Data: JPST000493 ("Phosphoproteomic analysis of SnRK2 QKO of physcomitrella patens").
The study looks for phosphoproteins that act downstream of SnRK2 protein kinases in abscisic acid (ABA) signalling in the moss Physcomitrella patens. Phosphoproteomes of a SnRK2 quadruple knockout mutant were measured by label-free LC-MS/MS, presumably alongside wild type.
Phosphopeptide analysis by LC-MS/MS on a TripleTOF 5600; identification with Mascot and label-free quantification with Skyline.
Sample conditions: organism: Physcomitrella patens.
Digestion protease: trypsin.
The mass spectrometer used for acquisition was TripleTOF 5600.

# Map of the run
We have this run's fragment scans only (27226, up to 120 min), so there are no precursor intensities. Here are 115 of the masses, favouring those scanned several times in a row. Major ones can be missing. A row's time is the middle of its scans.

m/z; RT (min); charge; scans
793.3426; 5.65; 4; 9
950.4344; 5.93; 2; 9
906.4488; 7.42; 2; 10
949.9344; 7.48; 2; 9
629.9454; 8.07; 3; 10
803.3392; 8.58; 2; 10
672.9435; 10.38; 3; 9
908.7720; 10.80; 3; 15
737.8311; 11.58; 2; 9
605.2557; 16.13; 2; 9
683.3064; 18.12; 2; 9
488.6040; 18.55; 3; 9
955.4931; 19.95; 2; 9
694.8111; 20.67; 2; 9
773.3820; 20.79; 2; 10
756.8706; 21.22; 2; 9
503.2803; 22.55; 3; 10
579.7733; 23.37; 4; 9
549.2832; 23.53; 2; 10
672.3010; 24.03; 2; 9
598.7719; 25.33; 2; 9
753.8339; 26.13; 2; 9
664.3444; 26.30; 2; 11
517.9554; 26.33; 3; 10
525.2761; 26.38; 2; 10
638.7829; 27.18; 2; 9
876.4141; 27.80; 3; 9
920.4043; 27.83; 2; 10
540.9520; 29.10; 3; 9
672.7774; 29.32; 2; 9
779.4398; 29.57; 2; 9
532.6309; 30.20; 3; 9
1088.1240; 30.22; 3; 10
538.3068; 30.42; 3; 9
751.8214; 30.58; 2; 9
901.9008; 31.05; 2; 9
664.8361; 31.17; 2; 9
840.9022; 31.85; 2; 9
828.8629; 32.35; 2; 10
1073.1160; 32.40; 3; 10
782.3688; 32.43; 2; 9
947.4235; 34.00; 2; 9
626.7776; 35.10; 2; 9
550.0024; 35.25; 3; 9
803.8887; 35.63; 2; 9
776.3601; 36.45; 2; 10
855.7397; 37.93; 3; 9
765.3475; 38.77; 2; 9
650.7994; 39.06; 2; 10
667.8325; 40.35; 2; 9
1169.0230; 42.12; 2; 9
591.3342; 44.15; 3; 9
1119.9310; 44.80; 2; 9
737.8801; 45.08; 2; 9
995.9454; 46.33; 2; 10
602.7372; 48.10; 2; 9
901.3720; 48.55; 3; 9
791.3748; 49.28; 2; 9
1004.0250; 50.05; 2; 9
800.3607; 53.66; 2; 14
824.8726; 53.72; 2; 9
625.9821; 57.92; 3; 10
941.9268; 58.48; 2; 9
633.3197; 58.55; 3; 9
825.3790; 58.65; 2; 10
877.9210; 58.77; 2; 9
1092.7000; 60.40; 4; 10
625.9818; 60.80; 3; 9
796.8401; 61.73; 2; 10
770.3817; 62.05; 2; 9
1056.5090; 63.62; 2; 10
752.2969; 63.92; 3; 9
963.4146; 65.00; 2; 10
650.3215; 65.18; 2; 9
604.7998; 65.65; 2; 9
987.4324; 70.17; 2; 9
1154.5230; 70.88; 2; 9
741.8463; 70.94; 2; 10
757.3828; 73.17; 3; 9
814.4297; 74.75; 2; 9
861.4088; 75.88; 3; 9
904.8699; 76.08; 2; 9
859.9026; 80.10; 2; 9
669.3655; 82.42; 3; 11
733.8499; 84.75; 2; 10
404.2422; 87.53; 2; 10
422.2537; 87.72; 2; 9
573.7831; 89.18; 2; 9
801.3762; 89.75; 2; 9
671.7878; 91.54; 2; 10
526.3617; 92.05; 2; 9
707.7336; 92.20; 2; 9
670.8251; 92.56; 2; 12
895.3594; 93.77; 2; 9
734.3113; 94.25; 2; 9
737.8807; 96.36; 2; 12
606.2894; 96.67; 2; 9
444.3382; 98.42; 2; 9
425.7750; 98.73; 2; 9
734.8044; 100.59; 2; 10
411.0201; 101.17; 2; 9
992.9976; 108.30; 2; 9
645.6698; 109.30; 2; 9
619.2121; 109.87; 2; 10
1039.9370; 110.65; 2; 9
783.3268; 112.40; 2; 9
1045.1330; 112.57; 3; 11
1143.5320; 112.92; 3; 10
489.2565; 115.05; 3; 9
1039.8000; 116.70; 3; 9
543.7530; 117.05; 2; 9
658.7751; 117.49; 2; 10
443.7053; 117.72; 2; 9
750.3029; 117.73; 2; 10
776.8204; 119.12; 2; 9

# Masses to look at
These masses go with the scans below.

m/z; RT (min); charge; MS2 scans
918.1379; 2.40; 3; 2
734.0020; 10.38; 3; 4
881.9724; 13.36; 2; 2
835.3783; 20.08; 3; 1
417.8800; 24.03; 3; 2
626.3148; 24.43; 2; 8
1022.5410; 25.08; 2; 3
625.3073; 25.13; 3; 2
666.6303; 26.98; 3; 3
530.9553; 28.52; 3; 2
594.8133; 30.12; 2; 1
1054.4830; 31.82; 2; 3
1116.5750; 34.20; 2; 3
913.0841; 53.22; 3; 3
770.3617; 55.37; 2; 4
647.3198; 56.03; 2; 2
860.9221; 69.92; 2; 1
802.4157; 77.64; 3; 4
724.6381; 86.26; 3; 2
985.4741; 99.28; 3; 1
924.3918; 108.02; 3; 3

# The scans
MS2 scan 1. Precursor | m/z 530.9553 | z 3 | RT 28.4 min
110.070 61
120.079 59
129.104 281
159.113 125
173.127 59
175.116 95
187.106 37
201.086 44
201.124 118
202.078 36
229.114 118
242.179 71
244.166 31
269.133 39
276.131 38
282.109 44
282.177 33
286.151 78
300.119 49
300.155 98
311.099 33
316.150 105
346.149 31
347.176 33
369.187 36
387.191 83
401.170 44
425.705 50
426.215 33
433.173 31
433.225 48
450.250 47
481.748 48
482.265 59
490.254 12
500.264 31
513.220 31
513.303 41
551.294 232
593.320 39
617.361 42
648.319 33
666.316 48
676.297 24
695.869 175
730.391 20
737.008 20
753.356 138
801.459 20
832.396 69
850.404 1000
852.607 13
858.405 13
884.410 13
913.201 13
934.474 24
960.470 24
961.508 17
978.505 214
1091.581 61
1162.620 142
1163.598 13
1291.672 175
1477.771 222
Ranking:
1. ISVEALKPSDTFQR (very high, 99%)
Interpreted peaks: immonium F at 120.079 | SV-CO internal at 159.113 | a2+ at 173.127 | y1+ at 175.116 | SV internal at 187.106 | EA internal at 201.086 | b2+ at 201.124 | PSD-H2O internal at 282.109 | b3-H2O+ at 282.177 | y2-NH3+ at 286.151 | PSD internal at 300.119 | VEA internal at 300.155 | SVE internal at 316.150 | y7++ at 425.705 | y3-NH3+ at 433.225 | y3+ at 450.250 | b5-H2O+ at 482.265 | b5+ at 500.264 | y4+ at 551.294 | y5-H2O+ at 648.319 | y5+ at 666.316 | PSDTFQ internal at 676.297 | y12++ at 695.869 | y13-H2O++ at 730.391 | y6+ at 753.356 | y7-H2O+ at 832.396 | y7+ at 850.404 | y8+ at 978.505 | y9+ at 1091.581 | y10+ at 1162.620 | y11+ at 1291.672 | y13+ at 1477.771

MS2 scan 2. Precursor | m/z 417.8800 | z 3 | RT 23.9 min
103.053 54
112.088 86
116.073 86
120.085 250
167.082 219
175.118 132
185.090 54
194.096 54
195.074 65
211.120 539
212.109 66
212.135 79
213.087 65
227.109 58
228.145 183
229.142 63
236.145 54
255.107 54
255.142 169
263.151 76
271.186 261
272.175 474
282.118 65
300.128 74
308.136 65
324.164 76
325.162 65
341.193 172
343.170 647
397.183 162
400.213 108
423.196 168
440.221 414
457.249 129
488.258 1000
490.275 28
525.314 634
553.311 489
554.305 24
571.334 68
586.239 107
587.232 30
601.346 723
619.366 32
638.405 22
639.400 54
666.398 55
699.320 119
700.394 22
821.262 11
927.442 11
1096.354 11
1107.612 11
Ranking:
1. ARDPILFS(ph)PR (very high, 99%)
Interpreted peaks: immonium R-NH3 at 112.088 | y1+ at 175.118 | DP-CO internal at 185.090 | b2-NH3+ at 211.120 | DP internal at 213.087 | b2+ at 228.145 | y2-NH3+ at 255.142 | y2+ at 272.175 | b3-H2O+ at 325.162 | y3-H3PO4+ at 341.193 | b3+ at 343.170 | b4-NH3+ at 423.196 | b4+ at 440.221 | y4-H3PO4+ at 488.258 | b9-H3PO4++ at 490.275 | a5+ at 525.314 | b5+ at 553.311 | y4+ at 586.239 | y5-H3PO4+ at 601.346 | b6+ at 666.398 | y5+ at 699.320

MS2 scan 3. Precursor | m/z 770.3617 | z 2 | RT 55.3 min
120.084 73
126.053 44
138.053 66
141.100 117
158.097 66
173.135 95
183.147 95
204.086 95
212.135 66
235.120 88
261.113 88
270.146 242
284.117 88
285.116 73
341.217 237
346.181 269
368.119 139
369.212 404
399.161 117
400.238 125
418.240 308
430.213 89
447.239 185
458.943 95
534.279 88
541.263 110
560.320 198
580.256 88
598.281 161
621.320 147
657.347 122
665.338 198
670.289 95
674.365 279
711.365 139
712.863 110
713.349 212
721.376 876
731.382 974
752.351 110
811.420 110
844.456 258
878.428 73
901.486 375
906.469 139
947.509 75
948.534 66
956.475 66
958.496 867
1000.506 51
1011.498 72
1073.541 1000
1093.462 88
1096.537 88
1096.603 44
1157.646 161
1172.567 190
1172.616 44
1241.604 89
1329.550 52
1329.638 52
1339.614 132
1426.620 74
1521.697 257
Ranking:
1. SLS(ph)VDGGLGNLTGNR (high, 90%)
2. S(ph)LSVDGGLGNLTGNR (very low, 5%)
Interpreted peaks for the first candidate: b3-H3PO4+ at 270.146 | y3+ at 346.181 | b3+ at 368.119 | b4-H3PO4+ at 369.212 | y4-NH3+ at 430.213 | y4+ at 447.239 | b6-H3PO4+ at 541.263 | y5+ at 560.320 | b7-H3PO4+ at 598.281 | y13-H3PO4++ at 621.320 | y6-NH3+ at 657.347 | y6+ at 674.365 | b8-H3PO4+ at 711.365 | precursor-H3PO4++ at 721.376 | y7+ at 731.382 | y8+ at 844.456 | y9+ at 901.486 | y10+ at 958.496 | y11+ at 1073.541 | y12+ at 1172.616 | y13-H3PO4+ at 1241.604 | y13+ at 1339.614

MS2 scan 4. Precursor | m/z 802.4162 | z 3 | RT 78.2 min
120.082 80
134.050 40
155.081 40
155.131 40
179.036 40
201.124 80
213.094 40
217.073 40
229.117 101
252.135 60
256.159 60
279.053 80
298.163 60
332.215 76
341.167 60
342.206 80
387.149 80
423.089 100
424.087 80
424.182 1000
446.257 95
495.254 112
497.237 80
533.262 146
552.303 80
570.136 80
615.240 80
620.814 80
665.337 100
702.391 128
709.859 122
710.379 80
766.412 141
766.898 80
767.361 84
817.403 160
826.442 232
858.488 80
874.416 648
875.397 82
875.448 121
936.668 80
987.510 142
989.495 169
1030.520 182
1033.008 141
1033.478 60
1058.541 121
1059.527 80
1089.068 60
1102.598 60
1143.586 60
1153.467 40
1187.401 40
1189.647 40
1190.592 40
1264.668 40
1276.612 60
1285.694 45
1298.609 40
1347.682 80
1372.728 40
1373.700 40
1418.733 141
Ranking:
1. RVQ(deam)LAEQYLSSAALGDANADAIK (low, 45%)
2. RVQLAEQ(deam)YLSSAALGDANADAIK (low, 40%)
Interpreted peaks for the first candidate: y4+ at 446.257 | b8++ at 495.254 | b5-NH3+ at 552.303 | b12-H2O++ at 665.337 | y7+ at 702.391 | b13++ at 709.859 | b14++ at 766.412 | y8+ at 817.403 | b7+ at 826.442 | y9+ at 874.416 | y10+ at 987.510 | b8+ at 989.495 | y11+ at 1058.541 | b9+ at 1102.598 | b12+ at 1347.682 | b13+ at 1418.733

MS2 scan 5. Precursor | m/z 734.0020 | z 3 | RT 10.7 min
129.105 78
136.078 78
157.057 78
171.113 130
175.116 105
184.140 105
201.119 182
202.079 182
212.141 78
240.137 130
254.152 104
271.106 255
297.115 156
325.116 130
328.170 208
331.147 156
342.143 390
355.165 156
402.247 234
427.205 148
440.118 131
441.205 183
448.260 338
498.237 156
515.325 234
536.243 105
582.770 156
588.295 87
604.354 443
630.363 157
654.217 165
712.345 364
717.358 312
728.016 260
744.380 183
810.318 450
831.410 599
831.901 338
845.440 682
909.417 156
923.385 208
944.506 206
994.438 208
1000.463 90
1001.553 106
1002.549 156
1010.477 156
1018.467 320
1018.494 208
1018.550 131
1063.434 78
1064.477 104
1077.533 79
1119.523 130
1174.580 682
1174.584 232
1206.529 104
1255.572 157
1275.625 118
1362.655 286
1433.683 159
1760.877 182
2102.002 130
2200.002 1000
Ranking:
1. SNS(ph)AVDIASTPTEDQPGFKR (moderate, 75%)
2. S(ph)NSAVDIASTPTEDQPGFKR (very low, 25%)
Interpreted peaks for the first candidate: y1+ at 175.116 | b2+ at 202.079 | y4++ at 254.152 | b3-H3PO4+ at 271.106 | b4-H3PO4+ at 342.143 | b4+ at 440.118 | b5-H3PO4+ at 441.205 | y5+ at 604.354 | b6+ at 654.217 | y13++ at 717.358 | y15++ at 831.410 | y9+ at 1077.533 | y10+ at 1174.584 | b13-H3PO4+ at 1255.572 | y11+ at 1275.625 | y12+ at 1362.655 | y13+ at 1433.683 | y16+ at 1760.877
Probable second peptide in the scan: AVC(cam)VVHNETSTGVTNDIGAVR (3+), giving b2+ at 171.113 | y4+ at 402.247 | y5+ at 515.325 | y8+ at 845.440 | b8+ at 909.417

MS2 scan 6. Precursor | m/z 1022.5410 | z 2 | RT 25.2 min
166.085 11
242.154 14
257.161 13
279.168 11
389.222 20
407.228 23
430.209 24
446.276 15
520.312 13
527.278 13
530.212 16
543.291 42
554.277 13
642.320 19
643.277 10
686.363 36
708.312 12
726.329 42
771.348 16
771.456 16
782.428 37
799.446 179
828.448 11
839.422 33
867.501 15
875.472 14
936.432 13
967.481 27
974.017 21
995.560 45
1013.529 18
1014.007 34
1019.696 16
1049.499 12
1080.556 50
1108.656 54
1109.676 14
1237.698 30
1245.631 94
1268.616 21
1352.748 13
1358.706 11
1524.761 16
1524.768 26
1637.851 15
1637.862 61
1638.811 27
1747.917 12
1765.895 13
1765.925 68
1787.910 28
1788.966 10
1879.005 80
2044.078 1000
Ranking:
1. KQPFGQIPVLEDGDIQIF (very high, 99%)
Interpreted peaks: y1+ at 166.085 | b2+ at 257.161 | y2+ at 279.168 | y3+ at 407.228 | QPFG internal at 430.209 | y4+ at 520.312 | PFGQI internal at 543.291 | PVLED internal at 554.277 | b6+ at 686.363 | b7-NH3+ at 782.428 | b7+ at 799.446 | y8+ at 936.432 | b9+ at 995.560 | precursor-H2O++ at 1013.529 | y9+ at 1049.499 | b10+ at 1108.656 | b11+ at 1237.698 | y11+ at 1245.631 | y12+ at 1358.706 | b14+ at 1524.768 | b15+ at 1637.851 | b16-H2O+ at 1747.917 | b16+ at 1765.925 | y16+ at 1787.910 | b17+ at 1879.005 | precursor+ at 2044.078

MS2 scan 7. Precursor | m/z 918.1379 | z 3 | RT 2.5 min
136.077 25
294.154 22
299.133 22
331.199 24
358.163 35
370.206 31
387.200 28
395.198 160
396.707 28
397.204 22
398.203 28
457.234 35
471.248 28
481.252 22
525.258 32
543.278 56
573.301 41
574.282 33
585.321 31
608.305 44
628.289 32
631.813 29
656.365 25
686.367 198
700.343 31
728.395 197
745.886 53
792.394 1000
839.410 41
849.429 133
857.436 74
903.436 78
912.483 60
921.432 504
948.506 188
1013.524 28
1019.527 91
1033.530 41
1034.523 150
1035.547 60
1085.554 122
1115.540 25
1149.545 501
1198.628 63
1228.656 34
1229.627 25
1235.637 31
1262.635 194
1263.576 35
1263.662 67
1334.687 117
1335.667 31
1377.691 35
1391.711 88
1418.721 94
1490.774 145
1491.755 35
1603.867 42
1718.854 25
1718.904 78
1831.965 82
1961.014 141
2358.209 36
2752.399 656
Ranking:
1. TKDDLIYVASEVGVLDIEPSNVTM(ox)K (very high, 99%)
Interpreted peaks: immonium Y at 136.077 | PSN internal at 299.133 | y3-CH4SO+ at 331.199 | DIE internal at 358.163 | y3+ at 395.198 | y7++ at 396.707 | PSNV internal at 398.203 | LDIE internal at 471.248 | y5+ at 608.305 | y11++ at 631.813 | b6+ at 686.367 | y7-CH4SO+ at 728.395 | b14++ at 745.886 | y7+ at 792.394 | b7+ at 849.429 | y8-CH4SO+ at 857.436 | y8-H2O+ at 903.436 | y8+ at 921.432 | b8+ at 948.506 | b9+ at 1019.527 | y9+ at 1034.523 | y10-CH4SO+ at 1085.554 | y10+ at 1149.545 | y11-CH4SO+ at 1198.628 | b11+ at 1235.637 | y11+ at 1262.635 | b12+ at 1334.687 | b13+ at 1391.711 | y13+ at 1418.721 | b14+ at 1490.774 | b15+ at 1603.867 | b16+ at 1718.904 | b17+ at 1831.965 | b18+ at 1961.014 | b22+ at 2358.209 | precursor+ at 2752.399

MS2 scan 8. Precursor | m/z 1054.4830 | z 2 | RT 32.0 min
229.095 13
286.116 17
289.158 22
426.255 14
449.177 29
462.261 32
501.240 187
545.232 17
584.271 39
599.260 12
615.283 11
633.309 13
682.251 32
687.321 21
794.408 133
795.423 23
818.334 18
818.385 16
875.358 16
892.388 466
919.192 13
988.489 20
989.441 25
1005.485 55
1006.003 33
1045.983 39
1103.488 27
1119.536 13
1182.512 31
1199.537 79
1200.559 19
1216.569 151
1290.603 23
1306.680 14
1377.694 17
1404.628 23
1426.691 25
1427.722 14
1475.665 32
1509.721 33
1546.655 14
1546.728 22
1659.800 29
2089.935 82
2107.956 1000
Ranking:
1. NNGYLAANGNNIPLT(ph)PDNR (very high, 99%)
Interpreted peaks: b2+ at 229.095 | b3+ at 286.116 | y2+ at 289.158 | b4+ at 449.177 | y4+ at 501.240 | b5-NH3+ at 545.232 | y5-H3PO4+ at 584.271 | b6-H2O+ at 615.283 | b6+ at 633.309 | y5+ at 682.251 | b7-NH3+ at 687.321 | y7-H3PO4+ at 794.408 | b8+ at 818.385 | y7-NH3+ at 875.358 | y7+ at 892.388 | b10+ at 989.441 | y8+ at 1005.485 | precursor-NH3++ at 1045.983 | b11+ at 1103.488 | y9+ at 1119.536 | b12-NH3+ at 1199.537 | b12+ at 1216.569 | y11+ at 1290.603 | y13-H3PO4+ at 1377.694 | y12+ at 1404.628 | b14+ at 1426.691 | y13+ at 1475.665 | b15-H3PO4+ at 1509.721 | y14+ at 1546.728 | y15+ at 1659.800 | precursor+ at 2107.956

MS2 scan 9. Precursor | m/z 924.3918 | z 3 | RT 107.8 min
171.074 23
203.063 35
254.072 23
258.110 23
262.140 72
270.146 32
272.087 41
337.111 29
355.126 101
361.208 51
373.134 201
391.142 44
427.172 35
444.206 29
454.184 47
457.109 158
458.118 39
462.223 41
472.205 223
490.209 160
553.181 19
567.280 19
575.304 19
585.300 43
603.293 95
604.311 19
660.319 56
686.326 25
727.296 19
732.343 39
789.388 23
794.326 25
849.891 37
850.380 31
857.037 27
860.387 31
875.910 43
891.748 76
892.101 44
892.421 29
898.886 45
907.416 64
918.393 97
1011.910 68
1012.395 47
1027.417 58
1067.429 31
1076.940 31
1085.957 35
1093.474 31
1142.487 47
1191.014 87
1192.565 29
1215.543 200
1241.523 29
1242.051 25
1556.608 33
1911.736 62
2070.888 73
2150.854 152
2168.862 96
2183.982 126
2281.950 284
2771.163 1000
Ranking:
1. DSSTVIEQDS(ph)EERPAEEEGNQVDK (very high, 99%)
Interpreted peaks: b2+ at 203.063 | EQ internal at 258.110 | y2+ at 262.140 | b3-H2O+ at 272.087 | y3+ at 361.208 | b4-H2O+ at 373.134 | b4+ at 391.142 | b5-H2O+ at 472.205 | b5+ at 490.209 | a6+ at 575.304 | y5-H2O+ at 585.300 | b6+ at 603.293 | y6+ at 660.319 | y12++ at 686.326 | b7+ at 732.343 | y7+ at 789.388 | y15-H3PO4++ at 849.891 | y22+++ at 857.037 | b8+ at 860.387 | precursor-H3PO4+++ at 891.748 | y15++ at 898.886 | precursor-H2O+++ at 918.393 | y17-NH3++ at 1011.910 | y20++ at 1191.014 | y21-H3PO4++ at 1192.565 | y11+ at 1215.543 | y21++ at 1241.523 | b13+ at 1556.608 | y16+ at 1911.736 | b19-H3PO4+ at 2070.888 | b19-H2O+ at 2150.854 | b19+ at 2168.862 | y19-H3PO4+ at 2183.982 | y19+ at 2281.950

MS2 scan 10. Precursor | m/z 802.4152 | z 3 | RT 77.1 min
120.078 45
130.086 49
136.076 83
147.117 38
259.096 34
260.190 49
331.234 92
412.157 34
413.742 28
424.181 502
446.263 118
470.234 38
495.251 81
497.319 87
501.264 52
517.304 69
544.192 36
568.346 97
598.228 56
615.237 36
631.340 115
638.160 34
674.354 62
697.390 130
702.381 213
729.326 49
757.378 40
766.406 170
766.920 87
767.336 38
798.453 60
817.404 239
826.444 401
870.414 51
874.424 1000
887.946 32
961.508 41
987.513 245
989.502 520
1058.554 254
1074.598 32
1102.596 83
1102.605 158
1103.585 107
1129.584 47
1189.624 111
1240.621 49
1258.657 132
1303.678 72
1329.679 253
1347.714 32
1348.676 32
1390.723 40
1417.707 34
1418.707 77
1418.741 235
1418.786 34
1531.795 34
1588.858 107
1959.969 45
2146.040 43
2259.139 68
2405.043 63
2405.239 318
Ranking:
1. RVQLAEQ(deam)YLSSAALGDANADAIK (very high, 99%)
Interpreted peaks: b2-NH3++ at 120.078 | y1-NH3+ at 130.086 | immonium Y at 136.076 | y3+ at 331.234 | y4+ at 446.263 | b8++ at 495.251 | b4+ at 497.319 | y5+ at 517.304 | b5+ at 568.346 | y6+ at 631.340 | b12++ at 674.354 | b6+ at 697.390 | y7+ at 702.381 | b14++ at 766.406 | y8+ at 817.404 | b7+ at 826.444 | y9+ at 874.424 | b17++ at 887.946 | a8+ at 961.508 | y10+ at 987.513 | b8+ at 989.502 | y11+ at 1058.554 | a9+ at 1074.598 | b9+ at 1102.596 | y12+ at 1129.584 | b10+ at 1189.624 | b11-H2O+ at 1258.657 | b12-H2O+ at 1329.679 | b12+ at 1347.714 | a13+ at 1390.723 | b13+ at 1418.741 | b14+ at 1531.795 | b15+ at 1588.858 | b19+ at 1959.969 | b21+ at 2146.040 | b22+ at 2259.139 | precursor+ at 2405.239

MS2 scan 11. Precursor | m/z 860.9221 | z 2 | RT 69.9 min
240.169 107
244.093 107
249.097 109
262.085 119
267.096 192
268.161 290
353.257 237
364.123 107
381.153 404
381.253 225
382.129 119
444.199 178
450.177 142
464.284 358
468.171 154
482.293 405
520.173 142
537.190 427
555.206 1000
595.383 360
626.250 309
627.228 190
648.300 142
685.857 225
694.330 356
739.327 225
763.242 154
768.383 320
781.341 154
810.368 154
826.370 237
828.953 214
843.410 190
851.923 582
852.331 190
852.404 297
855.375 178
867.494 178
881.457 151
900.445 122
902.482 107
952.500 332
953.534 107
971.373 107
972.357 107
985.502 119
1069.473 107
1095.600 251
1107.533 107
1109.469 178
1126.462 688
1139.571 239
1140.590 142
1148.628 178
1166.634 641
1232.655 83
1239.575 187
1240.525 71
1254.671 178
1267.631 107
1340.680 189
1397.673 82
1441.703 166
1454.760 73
Ranking:
1. TLPGLIGGSADLASSNM(ox)T (very high, 99%)
Interpreted peaks: NM(ox) internal at 262.085 | y2+ at 267.096 | y3-NH3+ at 364.123 | b5-H2O+ at 464.284 | y4+ at 468.171 | b5+ at 482.293 | y5-H2O+ at 537.190 | y5+ at 555.206 | b6+ at 595.383 | y6+ at 626.250 | y7+ at 739.327 | precursor-H2O++ at 851.923 | precursor-NH3++ at 852.404 | b10+ at 867.494 | b12+ at 1095.600 | y12+ at 1126.462 | b13-H2O+ at 1148.628 | b13+ at 1166.634 | y13+ at 1239.575 | b15+ at 1340.680 | b16+ at 1454.760

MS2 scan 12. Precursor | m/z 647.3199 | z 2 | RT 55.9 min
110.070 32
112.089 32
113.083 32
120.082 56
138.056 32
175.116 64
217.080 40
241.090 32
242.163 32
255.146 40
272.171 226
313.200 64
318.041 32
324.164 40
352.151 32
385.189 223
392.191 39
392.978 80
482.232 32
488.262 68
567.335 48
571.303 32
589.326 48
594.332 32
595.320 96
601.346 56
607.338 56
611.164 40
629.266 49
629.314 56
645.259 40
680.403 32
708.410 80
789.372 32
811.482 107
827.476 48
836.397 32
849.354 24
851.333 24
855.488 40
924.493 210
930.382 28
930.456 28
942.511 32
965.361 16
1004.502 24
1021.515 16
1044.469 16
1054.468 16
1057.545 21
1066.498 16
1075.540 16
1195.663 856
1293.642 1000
Compared with scan 2, this peptide measures about 42.01 Da heavier. Recurring here: that scan's y1+ and y2+. Shifted by that mass: that scan's b4+ to 482.232, b5+ to 595.320, b6+ to 708.410.
Ranking:
1. (ac)-ARDPILFS(ph)PR (very high, 99%)
Interpreted peaks: immonium F at 120.082 | y1+ at 175.116 | a2+ at 242.163 | y2-NH3+ at 255.146 | y2+ at 272.171 | b3+ at 385.189 | b4+ at 482.232 | y4-H3PO4+ at 488.262 | b5+ at 595.320 | y5-H3PO4+ at 601.346 | b6+ at 708.410 | y7-H3PO4+ at 811.482 | a7+ at 827.476 | b7+ at 855.488 | b8-H3PO4+ at 924.493 | precursor+ at 1293.642

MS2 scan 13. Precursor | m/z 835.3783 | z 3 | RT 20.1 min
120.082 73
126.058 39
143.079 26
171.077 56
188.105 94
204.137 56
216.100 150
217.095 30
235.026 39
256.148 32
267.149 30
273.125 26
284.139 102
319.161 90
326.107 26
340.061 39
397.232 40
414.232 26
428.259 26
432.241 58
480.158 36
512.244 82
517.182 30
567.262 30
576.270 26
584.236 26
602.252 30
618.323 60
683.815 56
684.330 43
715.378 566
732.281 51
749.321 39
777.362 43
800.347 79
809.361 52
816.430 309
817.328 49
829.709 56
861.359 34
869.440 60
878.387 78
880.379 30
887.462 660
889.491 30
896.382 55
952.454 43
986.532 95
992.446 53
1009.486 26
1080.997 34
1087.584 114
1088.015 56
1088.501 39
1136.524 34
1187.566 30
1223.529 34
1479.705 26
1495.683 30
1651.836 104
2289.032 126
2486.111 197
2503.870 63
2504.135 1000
Ranking:
1. NTNGSQFFLC(gsh)TVATPWLDGK (high, 90%)
Interpreted peaks: immonium F at 120.082 | a2+ at 188.105 | y2+ at 204.137 | b2+ at 216.100 | PW internal at 284.139 | y3+ at 319.161 | y4-H2O+ at 414.232 | y4+ at 432.241 | b6-H2O+ at 584.236 | b6+ at 602.252 | y5+ at 618.323 | y6+ at 715.378 | b7-NH3+ at 732.281 | b7+ at 749.321 | y7+ at 816.430 | precursor-NH3+++ at 829.709 | y8-H2O+ at 869.440 | b8-H2O+ at 878.387 | y8+ at 887.462 | b8+ at 896.382 | y9+ at 986.532 | b9-NH3+ at 992.446 | b9+ at 1009.486 | y10+ at 1087.584 | y17++ at 1088.015 | y18-NH3++ at 1136.524 | y11+ at 1495.683 | y18+ at 2289.032 | precursor+ at 2504.135

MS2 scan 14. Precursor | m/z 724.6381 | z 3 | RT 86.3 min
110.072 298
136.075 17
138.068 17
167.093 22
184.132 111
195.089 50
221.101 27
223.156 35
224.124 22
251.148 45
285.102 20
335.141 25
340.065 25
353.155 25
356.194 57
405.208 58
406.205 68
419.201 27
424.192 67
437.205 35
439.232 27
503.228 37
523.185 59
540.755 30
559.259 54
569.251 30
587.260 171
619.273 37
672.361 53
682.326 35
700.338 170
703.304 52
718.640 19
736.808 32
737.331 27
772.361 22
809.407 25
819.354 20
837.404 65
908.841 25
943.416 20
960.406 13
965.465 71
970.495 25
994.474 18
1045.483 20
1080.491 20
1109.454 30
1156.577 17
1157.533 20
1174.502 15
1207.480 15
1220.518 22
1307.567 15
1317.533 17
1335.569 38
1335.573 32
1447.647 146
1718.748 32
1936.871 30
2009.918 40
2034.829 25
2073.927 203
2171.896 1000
Ranking:
1. HGGTAYIHQDGS(ph)EHVM(ox)HLS (very high, 99%)
Interpreted peaks: immonium H at 110.072 | immonium Y at 136.075 | a2+ at 167.093 | b2+ at 195.089 | b4-H2O+ at 335.141 | b4+ at 353.155 | y3+ at 356.194 | b8++ at 419.201 | b5+ at 424.192 | y4-CH4SO+ at 439.232 | y4+ at 503.228 | b10++ at 540.755 | a6+ at 559.259 | b11++ at 569.251 | b6+ at 587.260 | y11-H3PO4++ at 619.273 | b7-H2O+ at 682.326 | b7+ at 700.338 | precursor-CH4SO+++ at 703.304 | precursor-H2O+++ at 718.640 | b14-H3PO4++ at 736.808 | a8+ at 809.407 | b8+ at 837.404 | b16++ at 908.841 | b9+ at 965.465 | b10+ at 1080.491 | y10-H3PO4+ at 1109.454 | b13-H3PO4+ at 1335.573 | b16-H3PO4+ at 1718.748 | y18-H3PO4+ at 1936.871 | y18+ at 2034.829 | precursor+ at 2171.896

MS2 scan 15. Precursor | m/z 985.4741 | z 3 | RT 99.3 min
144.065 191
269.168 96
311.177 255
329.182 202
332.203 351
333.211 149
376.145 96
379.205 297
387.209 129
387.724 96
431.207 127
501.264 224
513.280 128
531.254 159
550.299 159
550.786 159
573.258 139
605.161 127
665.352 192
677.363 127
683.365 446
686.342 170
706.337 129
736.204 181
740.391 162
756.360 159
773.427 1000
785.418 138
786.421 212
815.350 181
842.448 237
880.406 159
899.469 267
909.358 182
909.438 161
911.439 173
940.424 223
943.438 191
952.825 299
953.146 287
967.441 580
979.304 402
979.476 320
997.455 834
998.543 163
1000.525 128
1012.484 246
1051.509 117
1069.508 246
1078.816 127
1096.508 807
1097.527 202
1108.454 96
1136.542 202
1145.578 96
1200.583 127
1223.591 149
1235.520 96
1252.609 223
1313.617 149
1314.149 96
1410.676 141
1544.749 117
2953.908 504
Ranking:
1. LSQPGSLGGNTGPGSSFGTGVVGS(ph)PPSIGFR (high, 90%)
Interpreted peaks: b3-H2O+ at 311.177 | b3+ at 329.182 | y3+ at 379.205 | b7-H2O+ at 665.352 | b7+ at 683.365 | b8+ at 740.391 | y7+ at 773.427 | y8-H3PO4+ at 842.448 | y9-H3PO4+ at 899.469 | y8+ at 940.424 | y19++ at 943.438 | precursor-H3PO4+++ at 952.825 | precursor-H2O+++ at 979.476 | y9+ at 997.455 | y10-H3PO4+ at 998.543 | b12-H2O+ at 1051.509 | b12+ at 1069.508 | y10+ at 1096.508 | y24++ at 1136.542 | b14+ at 1223.591 | y12+ at 1252.609 | y28++ at 1313.617 | y14+ at 1410.676 | b17+ at 1544.749

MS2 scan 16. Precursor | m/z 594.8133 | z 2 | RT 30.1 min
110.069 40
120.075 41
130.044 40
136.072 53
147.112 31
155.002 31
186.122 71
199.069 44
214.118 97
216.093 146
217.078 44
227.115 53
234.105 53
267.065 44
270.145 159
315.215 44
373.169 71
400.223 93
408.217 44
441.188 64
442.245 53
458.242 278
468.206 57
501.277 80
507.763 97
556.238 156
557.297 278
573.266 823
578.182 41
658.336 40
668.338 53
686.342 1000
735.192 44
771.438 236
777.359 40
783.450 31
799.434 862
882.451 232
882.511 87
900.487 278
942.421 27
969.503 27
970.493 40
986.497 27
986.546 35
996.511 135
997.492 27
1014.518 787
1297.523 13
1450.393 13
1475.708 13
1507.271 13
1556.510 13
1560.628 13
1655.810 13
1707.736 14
Ranking:
1. RSVDDLITNVG (very high, 99%)
Interpreted peaks: NV internal at 214.118 | b2-NH3+ at 227.115 | a3+ at 315.215 | y4-NH3+ at 373.169 | b7++ at 400.223 | b4+ at 458.242 | b9++ at 507.763 | b5-NH3+ at 556.238 | b10++ at 557.297 | b5+ at 573.266 | b6-H2O+ at 668.338 | b6+ at 686.342 | a7+ at 771.438 | b7+ at 799.434 | b8-H2O+ at 882.451 | b8+ at 900.487 | b9-H2O+ at 996.511 | b9-NH3+ at 997.492 | b9+ at 1014.518

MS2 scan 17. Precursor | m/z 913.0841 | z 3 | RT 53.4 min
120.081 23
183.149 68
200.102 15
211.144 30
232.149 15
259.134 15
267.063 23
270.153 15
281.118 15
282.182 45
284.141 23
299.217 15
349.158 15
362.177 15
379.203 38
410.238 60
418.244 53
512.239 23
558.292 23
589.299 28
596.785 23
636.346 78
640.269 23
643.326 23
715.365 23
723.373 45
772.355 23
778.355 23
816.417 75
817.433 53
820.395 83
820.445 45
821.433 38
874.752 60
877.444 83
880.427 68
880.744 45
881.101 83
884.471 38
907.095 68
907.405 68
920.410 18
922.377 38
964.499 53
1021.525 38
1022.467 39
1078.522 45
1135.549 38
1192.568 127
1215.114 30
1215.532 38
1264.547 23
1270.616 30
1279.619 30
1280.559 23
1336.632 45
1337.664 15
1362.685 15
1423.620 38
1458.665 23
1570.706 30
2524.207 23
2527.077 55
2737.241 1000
Ranking:
1. PLAQYS(ph)RPSSFSGSGGGGSGPSGSLFGR (very low, 25%)
2. PLAQYSRPSS(ph)FSGSGGGGSGPSGSLFGR (very low, 20%)
3. PLAQYSRPS(ph)SFSGSGGGGSGPSGSLFGR (very low, 20%)
4. PLAQY(ph)SRPSSFSGSGGGGSGPSGSLFGR (very low, 15%)
Interpreted peaks for the first candidate: immonium F at 120.081 | a2+ at 183.149 | b2+ at 211.144 | b3+ at 282.182 | y3-NH3+ at 362.177 | y3+ at 379.203 | b4+ at 410.238 | PSGSLF internal at 589.299 | y14++ at 596.785 | y6+ at 636.346 | y7+ at 723.373 | y8+ at 820.445 | y9+ at 877.444 | precursor-H3PO4+++ at 880.427 | precursor-H2O+++ at 907.095 | precursor-NH3+++ at 907.405 | b19-NH3++ at 922.377 | y10+ at 964.499 | y11+ at 1021.525 | y12+ at 1078.522 | y13+ at 1135.549 | y14+ at 1192.568 | y15+ at 1279.619 | y16+ at 1336.632 | b13+ at 1458.665 | y18+ at 1570.706 | y26+ at 2527.077 | precursor+ at 2737.241

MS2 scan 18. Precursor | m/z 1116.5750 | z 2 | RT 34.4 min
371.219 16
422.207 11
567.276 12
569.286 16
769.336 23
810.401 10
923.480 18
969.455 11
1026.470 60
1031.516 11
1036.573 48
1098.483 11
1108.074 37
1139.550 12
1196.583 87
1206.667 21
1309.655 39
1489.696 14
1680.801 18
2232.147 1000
Ranking:
1. LGPNGIEEILGLGSLSDYEQK (very high, 99%)
Interpreted peaks: b5-NH3+ at 422.207 | y4+ at 567.276 | y6+ at 769.336 | b8+ at 810.401 | b9+ at 923.480 | y8+ at 969.455 | y9+ at 1026.470 | y19++ at 1031.516 | b10+ at 1036.573 | precursor-NH3++ at 1108.074 | y10+ at 1139.550 | y11+ at 1196.583 | b12+ at 1206.667 | y12+ at 1309.655 | y15+ at 1680.801

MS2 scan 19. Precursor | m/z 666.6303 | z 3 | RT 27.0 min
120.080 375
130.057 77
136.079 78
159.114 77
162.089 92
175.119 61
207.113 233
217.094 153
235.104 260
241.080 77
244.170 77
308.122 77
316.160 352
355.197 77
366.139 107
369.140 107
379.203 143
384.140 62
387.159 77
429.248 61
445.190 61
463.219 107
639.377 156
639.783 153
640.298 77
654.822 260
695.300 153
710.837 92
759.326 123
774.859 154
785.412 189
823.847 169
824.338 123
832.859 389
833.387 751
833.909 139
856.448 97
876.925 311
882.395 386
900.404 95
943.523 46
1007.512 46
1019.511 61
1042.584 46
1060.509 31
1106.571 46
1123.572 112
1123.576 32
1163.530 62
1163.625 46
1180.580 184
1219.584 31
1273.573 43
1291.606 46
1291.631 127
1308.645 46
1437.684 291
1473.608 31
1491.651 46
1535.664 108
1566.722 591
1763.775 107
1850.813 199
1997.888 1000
Ranking:
1. FSVEEQGSYAPTRS(ph)FGR (moderate, 75%)
2. FSVEEQGSYAPT(ph)RSFGR (very low, 20%)
Interpreted peaks for the first candidate: immonium F at 120.080 | y1+ at 175.119 | a2+ at 207.113 | b2-H2O+ at 217.094 | b2+ at 235.104 | GSY internal at 308.122 | b3-H2O+ at 316.160 | y3+ at 379.203 | SVEE internal at 445.190 | b4+ at 463.219 | y11++ at 639.783 | y12-H3PO4++ at 654.822 | y12-NH3++ at 695.300 | b7-H2O+ at 759.326 | y14-H2O++ at 823.847 | y14-NH3++ at 824.338 | y14++ at 832.859 | y16-H3PO4++ at 876.925 | y15++ at 882.395 | y7+ at 900.404 | y10-H3PO4+ at 1123.572 | y11-H3PO4+ at 1180.580 | y12-H3PO4+ at 1308.645 | y13-H3PO4+ at 1437.684 | y13+ at 1535.664 | y14-H3PO4+ at 1566.722 | y15+ at 1763.775 | y16+ at 1850.813 | precursor+ at 1997.888

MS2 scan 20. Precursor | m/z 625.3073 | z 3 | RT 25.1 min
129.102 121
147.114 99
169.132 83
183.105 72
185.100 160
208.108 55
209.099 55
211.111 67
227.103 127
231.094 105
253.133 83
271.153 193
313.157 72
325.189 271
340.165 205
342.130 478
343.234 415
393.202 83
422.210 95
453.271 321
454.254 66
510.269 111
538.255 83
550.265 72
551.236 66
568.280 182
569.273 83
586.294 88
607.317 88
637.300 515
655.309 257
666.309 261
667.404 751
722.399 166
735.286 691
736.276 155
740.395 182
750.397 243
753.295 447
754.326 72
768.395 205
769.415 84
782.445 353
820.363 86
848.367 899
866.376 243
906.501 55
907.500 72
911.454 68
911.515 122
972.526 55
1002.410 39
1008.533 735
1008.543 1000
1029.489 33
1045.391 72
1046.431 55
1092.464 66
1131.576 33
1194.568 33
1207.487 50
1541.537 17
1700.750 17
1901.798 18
Ranking:
1. RNS(ph)IDSLPEDPVQPVK (high, 95%)
Interpreted peaks: y1-H2O+ at 129.102 | y1+ at 147.114 | PE internal at 227.103 | b2+ at 271.153 | PVQ internal at 325.189 | PED internal at 342.130 | y3+ at 343.234 | PEDPV internal at 538.255 | b4+ at 551.236 | b5-H3PO4+ at 568.280 | b6-H3PO4+ at 655.309 | PEDPVQ internal at 666.309 | y6+ at 667.404 | b6-H2O+ at 735.286 | b6-NH3+ at 736.276 | b6+ at 753.295 | b7-H3PO4+ at 768.395 | y7+ at 782.445 | b7-H2O+ at 848.367 | b7+ at 866.376 | y9+ at 1008.533 | b9+ at 1092.464 | b10+ at 1207.487 | y15-NH3+ at 1700.750

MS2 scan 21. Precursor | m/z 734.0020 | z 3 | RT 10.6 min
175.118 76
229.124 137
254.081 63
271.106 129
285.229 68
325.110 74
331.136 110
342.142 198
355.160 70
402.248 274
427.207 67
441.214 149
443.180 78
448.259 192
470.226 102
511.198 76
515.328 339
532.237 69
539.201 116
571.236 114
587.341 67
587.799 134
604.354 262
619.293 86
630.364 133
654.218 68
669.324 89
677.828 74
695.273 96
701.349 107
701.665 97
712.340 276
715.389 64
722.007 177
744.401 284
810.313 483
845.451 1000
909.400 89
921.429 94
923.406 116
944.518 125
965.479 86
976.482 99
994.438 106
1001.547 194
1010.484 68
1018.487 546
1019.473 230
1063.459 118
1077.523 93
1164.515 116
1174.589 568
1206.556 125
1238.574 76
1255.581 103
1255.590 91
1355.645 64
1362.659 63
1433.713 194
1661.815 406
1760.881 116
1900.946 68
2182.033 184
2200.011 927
Ranking:
1. S(ph)NSAVDIASTPTEDQPGFKR (moderate, 75%)
2. SNS(ph)AVDIASTPTEDQPGFKR (very low, 20%)
Interpreted peaks for the first candidate: y1+ at 175.118 | b3-H3PO4+ at 271.106 | b4-H3PO4+ at 342.142 | b5-H3PO4+ at 441.214 | PTED internal at 443.180 | PTEDQ internal at 571.236 | y5-NH3+ at 587.341 | y10++ at 587.799 | y5+ at 604.354 | b6+ at 654.218 | b7-H3PO4+ at 669.324 | precursor-H3PO4+++ at 701.349 | y6-NH3+ at 715.389 | y8+ at 976.482 | y9+ at 1077.523 | y10+ at 1174.589 | b13-H3PO4+ at 1255.581 | y12+ at 1362.659 | y13+ at 1433.713 | y15+ at 1661.815 | y16+ at 1760.881 | y18-H2O+ at 1900.946
Probable second peptide in the scan: AVC(cam)VVHNETSTGVTNDIGAVR (3+), giving y4+ at 402.248 | y5+ at 515.328 | y7+ at 744.401 | y8+ at 845.451 | y9+ at 944.518

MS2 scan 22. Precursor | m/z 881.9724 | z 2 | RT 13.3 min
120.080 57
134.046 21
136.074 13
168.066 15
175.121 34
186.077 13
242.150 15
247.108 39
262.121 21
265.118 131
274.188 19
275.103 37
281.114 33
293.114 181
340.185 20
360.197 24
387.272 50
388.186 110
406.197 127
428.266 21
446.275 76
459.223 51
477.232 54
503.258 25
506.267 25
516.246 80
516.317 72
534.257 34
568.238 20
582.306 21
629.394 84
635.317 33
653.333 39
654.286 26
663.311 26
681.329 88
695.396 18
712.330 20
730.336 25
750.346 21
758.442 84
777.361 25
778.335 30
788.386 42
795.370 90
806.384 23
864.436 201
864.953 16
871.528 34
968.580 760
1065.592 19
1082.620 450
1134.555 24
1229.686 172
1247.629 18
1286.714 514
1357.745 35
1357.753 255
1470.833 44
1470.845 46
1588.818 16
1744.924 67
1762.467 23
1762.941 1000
Ranking:
1. EYLAGFNPIEIELVR (very high, 99%)
Interpreted peaks: immonium F at 120.080 | immonium Y at 136.074 | y1+ at 175.121 | LAG internal at 242.150 | FN internal at 262.121 | a2+ at 265.118 | y2+ at 274.188 | b2-H2O+ at 275.103 | b2+ at 293.114 | PIE internal at 340.185 | y3+ at 387.272 | b3-H2O+ at 388.186 | b3+ at 406.197 | b4-H2O+ at 459.223 | b4+ at 477.232 | b5-H2O+ at 516.246 | y4+ at 516.317 | b5+ at 534.257 | y5+ at 629.394 | a6+ at 653.333 | b6-H2O+ at 663.311 | b6+ at 681.329 | PIEIEL internal at 695.396 | y6+ at 758.442 | b7-H2O+ at 777.361 | b7-NH3+ at 778.335 | b7+ at 795.370 | y7+ at 871.528 | y8+ at 968.580 | y9-NH3+ at 1065.592 | y9+ at 1082.620 | b10+ at 1134.555 | y10+ at 1229.686 | b11+ at 1247.629 | y11+ at 1286.714 | y12+ at 1357.745 | y13+ at 1470.833 | b14+ at 1588.818 | precursor+ at 1762.941

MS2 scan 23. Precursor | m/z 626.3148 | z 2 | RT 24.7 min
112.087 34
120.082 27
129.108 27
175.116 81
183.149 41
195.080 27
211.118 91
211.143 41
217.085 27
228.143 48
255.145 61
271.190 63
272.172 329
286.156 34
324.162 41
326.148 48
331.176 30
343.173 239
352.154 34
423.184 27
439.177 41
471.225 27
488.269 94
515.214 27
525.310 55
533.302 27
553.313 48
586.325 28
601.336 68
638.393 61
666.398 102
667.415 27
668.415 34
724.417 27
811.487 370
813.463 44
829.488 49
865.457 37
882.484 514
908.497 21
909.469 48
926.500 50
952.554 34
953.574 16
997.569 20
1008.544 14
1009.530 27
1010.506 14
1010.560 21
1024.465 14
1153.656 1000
The same neutral mass as scan 2, in a different charge state. Shared peaks include that scan's b2+, b3+, b5+, b6+, y1+ and y2+.
Ranking:
1. ARDPILFS(ph)PR (very high, 99%)
Interpreted peaks: immonium R-NH3 at 112.087 | immonium F at 120.082 | y1+ at 175.116 | PI-CO internal at 183.149 | b2-NH3+ at 211.118 | PI internal at 211.143 | b2+ at 228.143 | y2-NH3+ at 255.145 | y2+ at 272.172 | b3-NH3+ at 326.148 | b3+ at 343.173 | y3+ at 439.177 | y4-H3PO4+ at 488.269 | b5+ at 553.313 | y5-H3PO4+ at 601.336 | b6+ at 666.398 | y7-H3PO4+ at 811.487 | b7+ at 813.463 | b8-H3PO4+ at 882.484 | y7+ at 909.469 | y8-H3PO4+ at 926.500

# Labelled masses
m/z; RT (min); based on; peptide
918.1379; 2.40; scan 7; TKDDLIYVASEVGVLDIEPSNVTM(ox)K
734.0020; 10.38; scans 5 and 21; S(ph)NSAVDIASTPTEDQPGFKR (site uncertain)
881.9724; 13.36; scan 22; EYLAGFNPIEIELVR
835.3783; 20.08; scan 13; NTNGSQFFLC(gsh)TVATPWLDGK
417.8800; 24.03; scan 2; ARDPILFS(ph)PR
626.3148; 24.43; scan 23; ARDPILFS(ph)PR
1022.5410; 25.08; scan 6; KQPFGQIPVLEDGDIQIF
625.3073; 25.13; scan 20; RNS(ph)IDSLPEDPVQPVK
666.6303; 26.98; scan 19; FSVEEQGSYAPTRS(ph)FGR (site uncertain)
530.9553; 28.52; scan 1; ISVEALKPSDTFQR
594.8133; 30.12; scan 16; RSVDDLITNVG
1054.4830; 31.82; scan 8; NNGYLAANGNNIPLT(ph)PDNR
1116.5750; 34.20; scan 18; LGPNGIEEILGLGSLSDYEQK
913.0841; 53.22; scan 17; PLAQYS(ph)RPSSFSGSGGGGSGPSGSLFGR (site uncertain)
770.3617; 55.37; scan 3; SLS(ph)VDGGLGNLTGNR (site uncertain)
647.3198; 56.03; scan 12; (ac)-ARDPILFS(ph)PR
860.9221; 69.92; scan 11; TLPGLIGGSADLASSNM(ox)T
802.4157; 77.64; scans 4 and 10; RVQLAEQ(deam)YLSSAALGDANADAIK
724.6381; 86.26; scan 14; HGGTAYIHQDGS(ph)EHVM(ox)HLS
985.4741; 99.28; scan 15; LSQPGSLGGNTGPGSSFGTGVVGS(ph)PPSIGFR
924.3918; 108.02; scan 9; DSSTVIEQDS(ph)EERPAEEEGNQVDK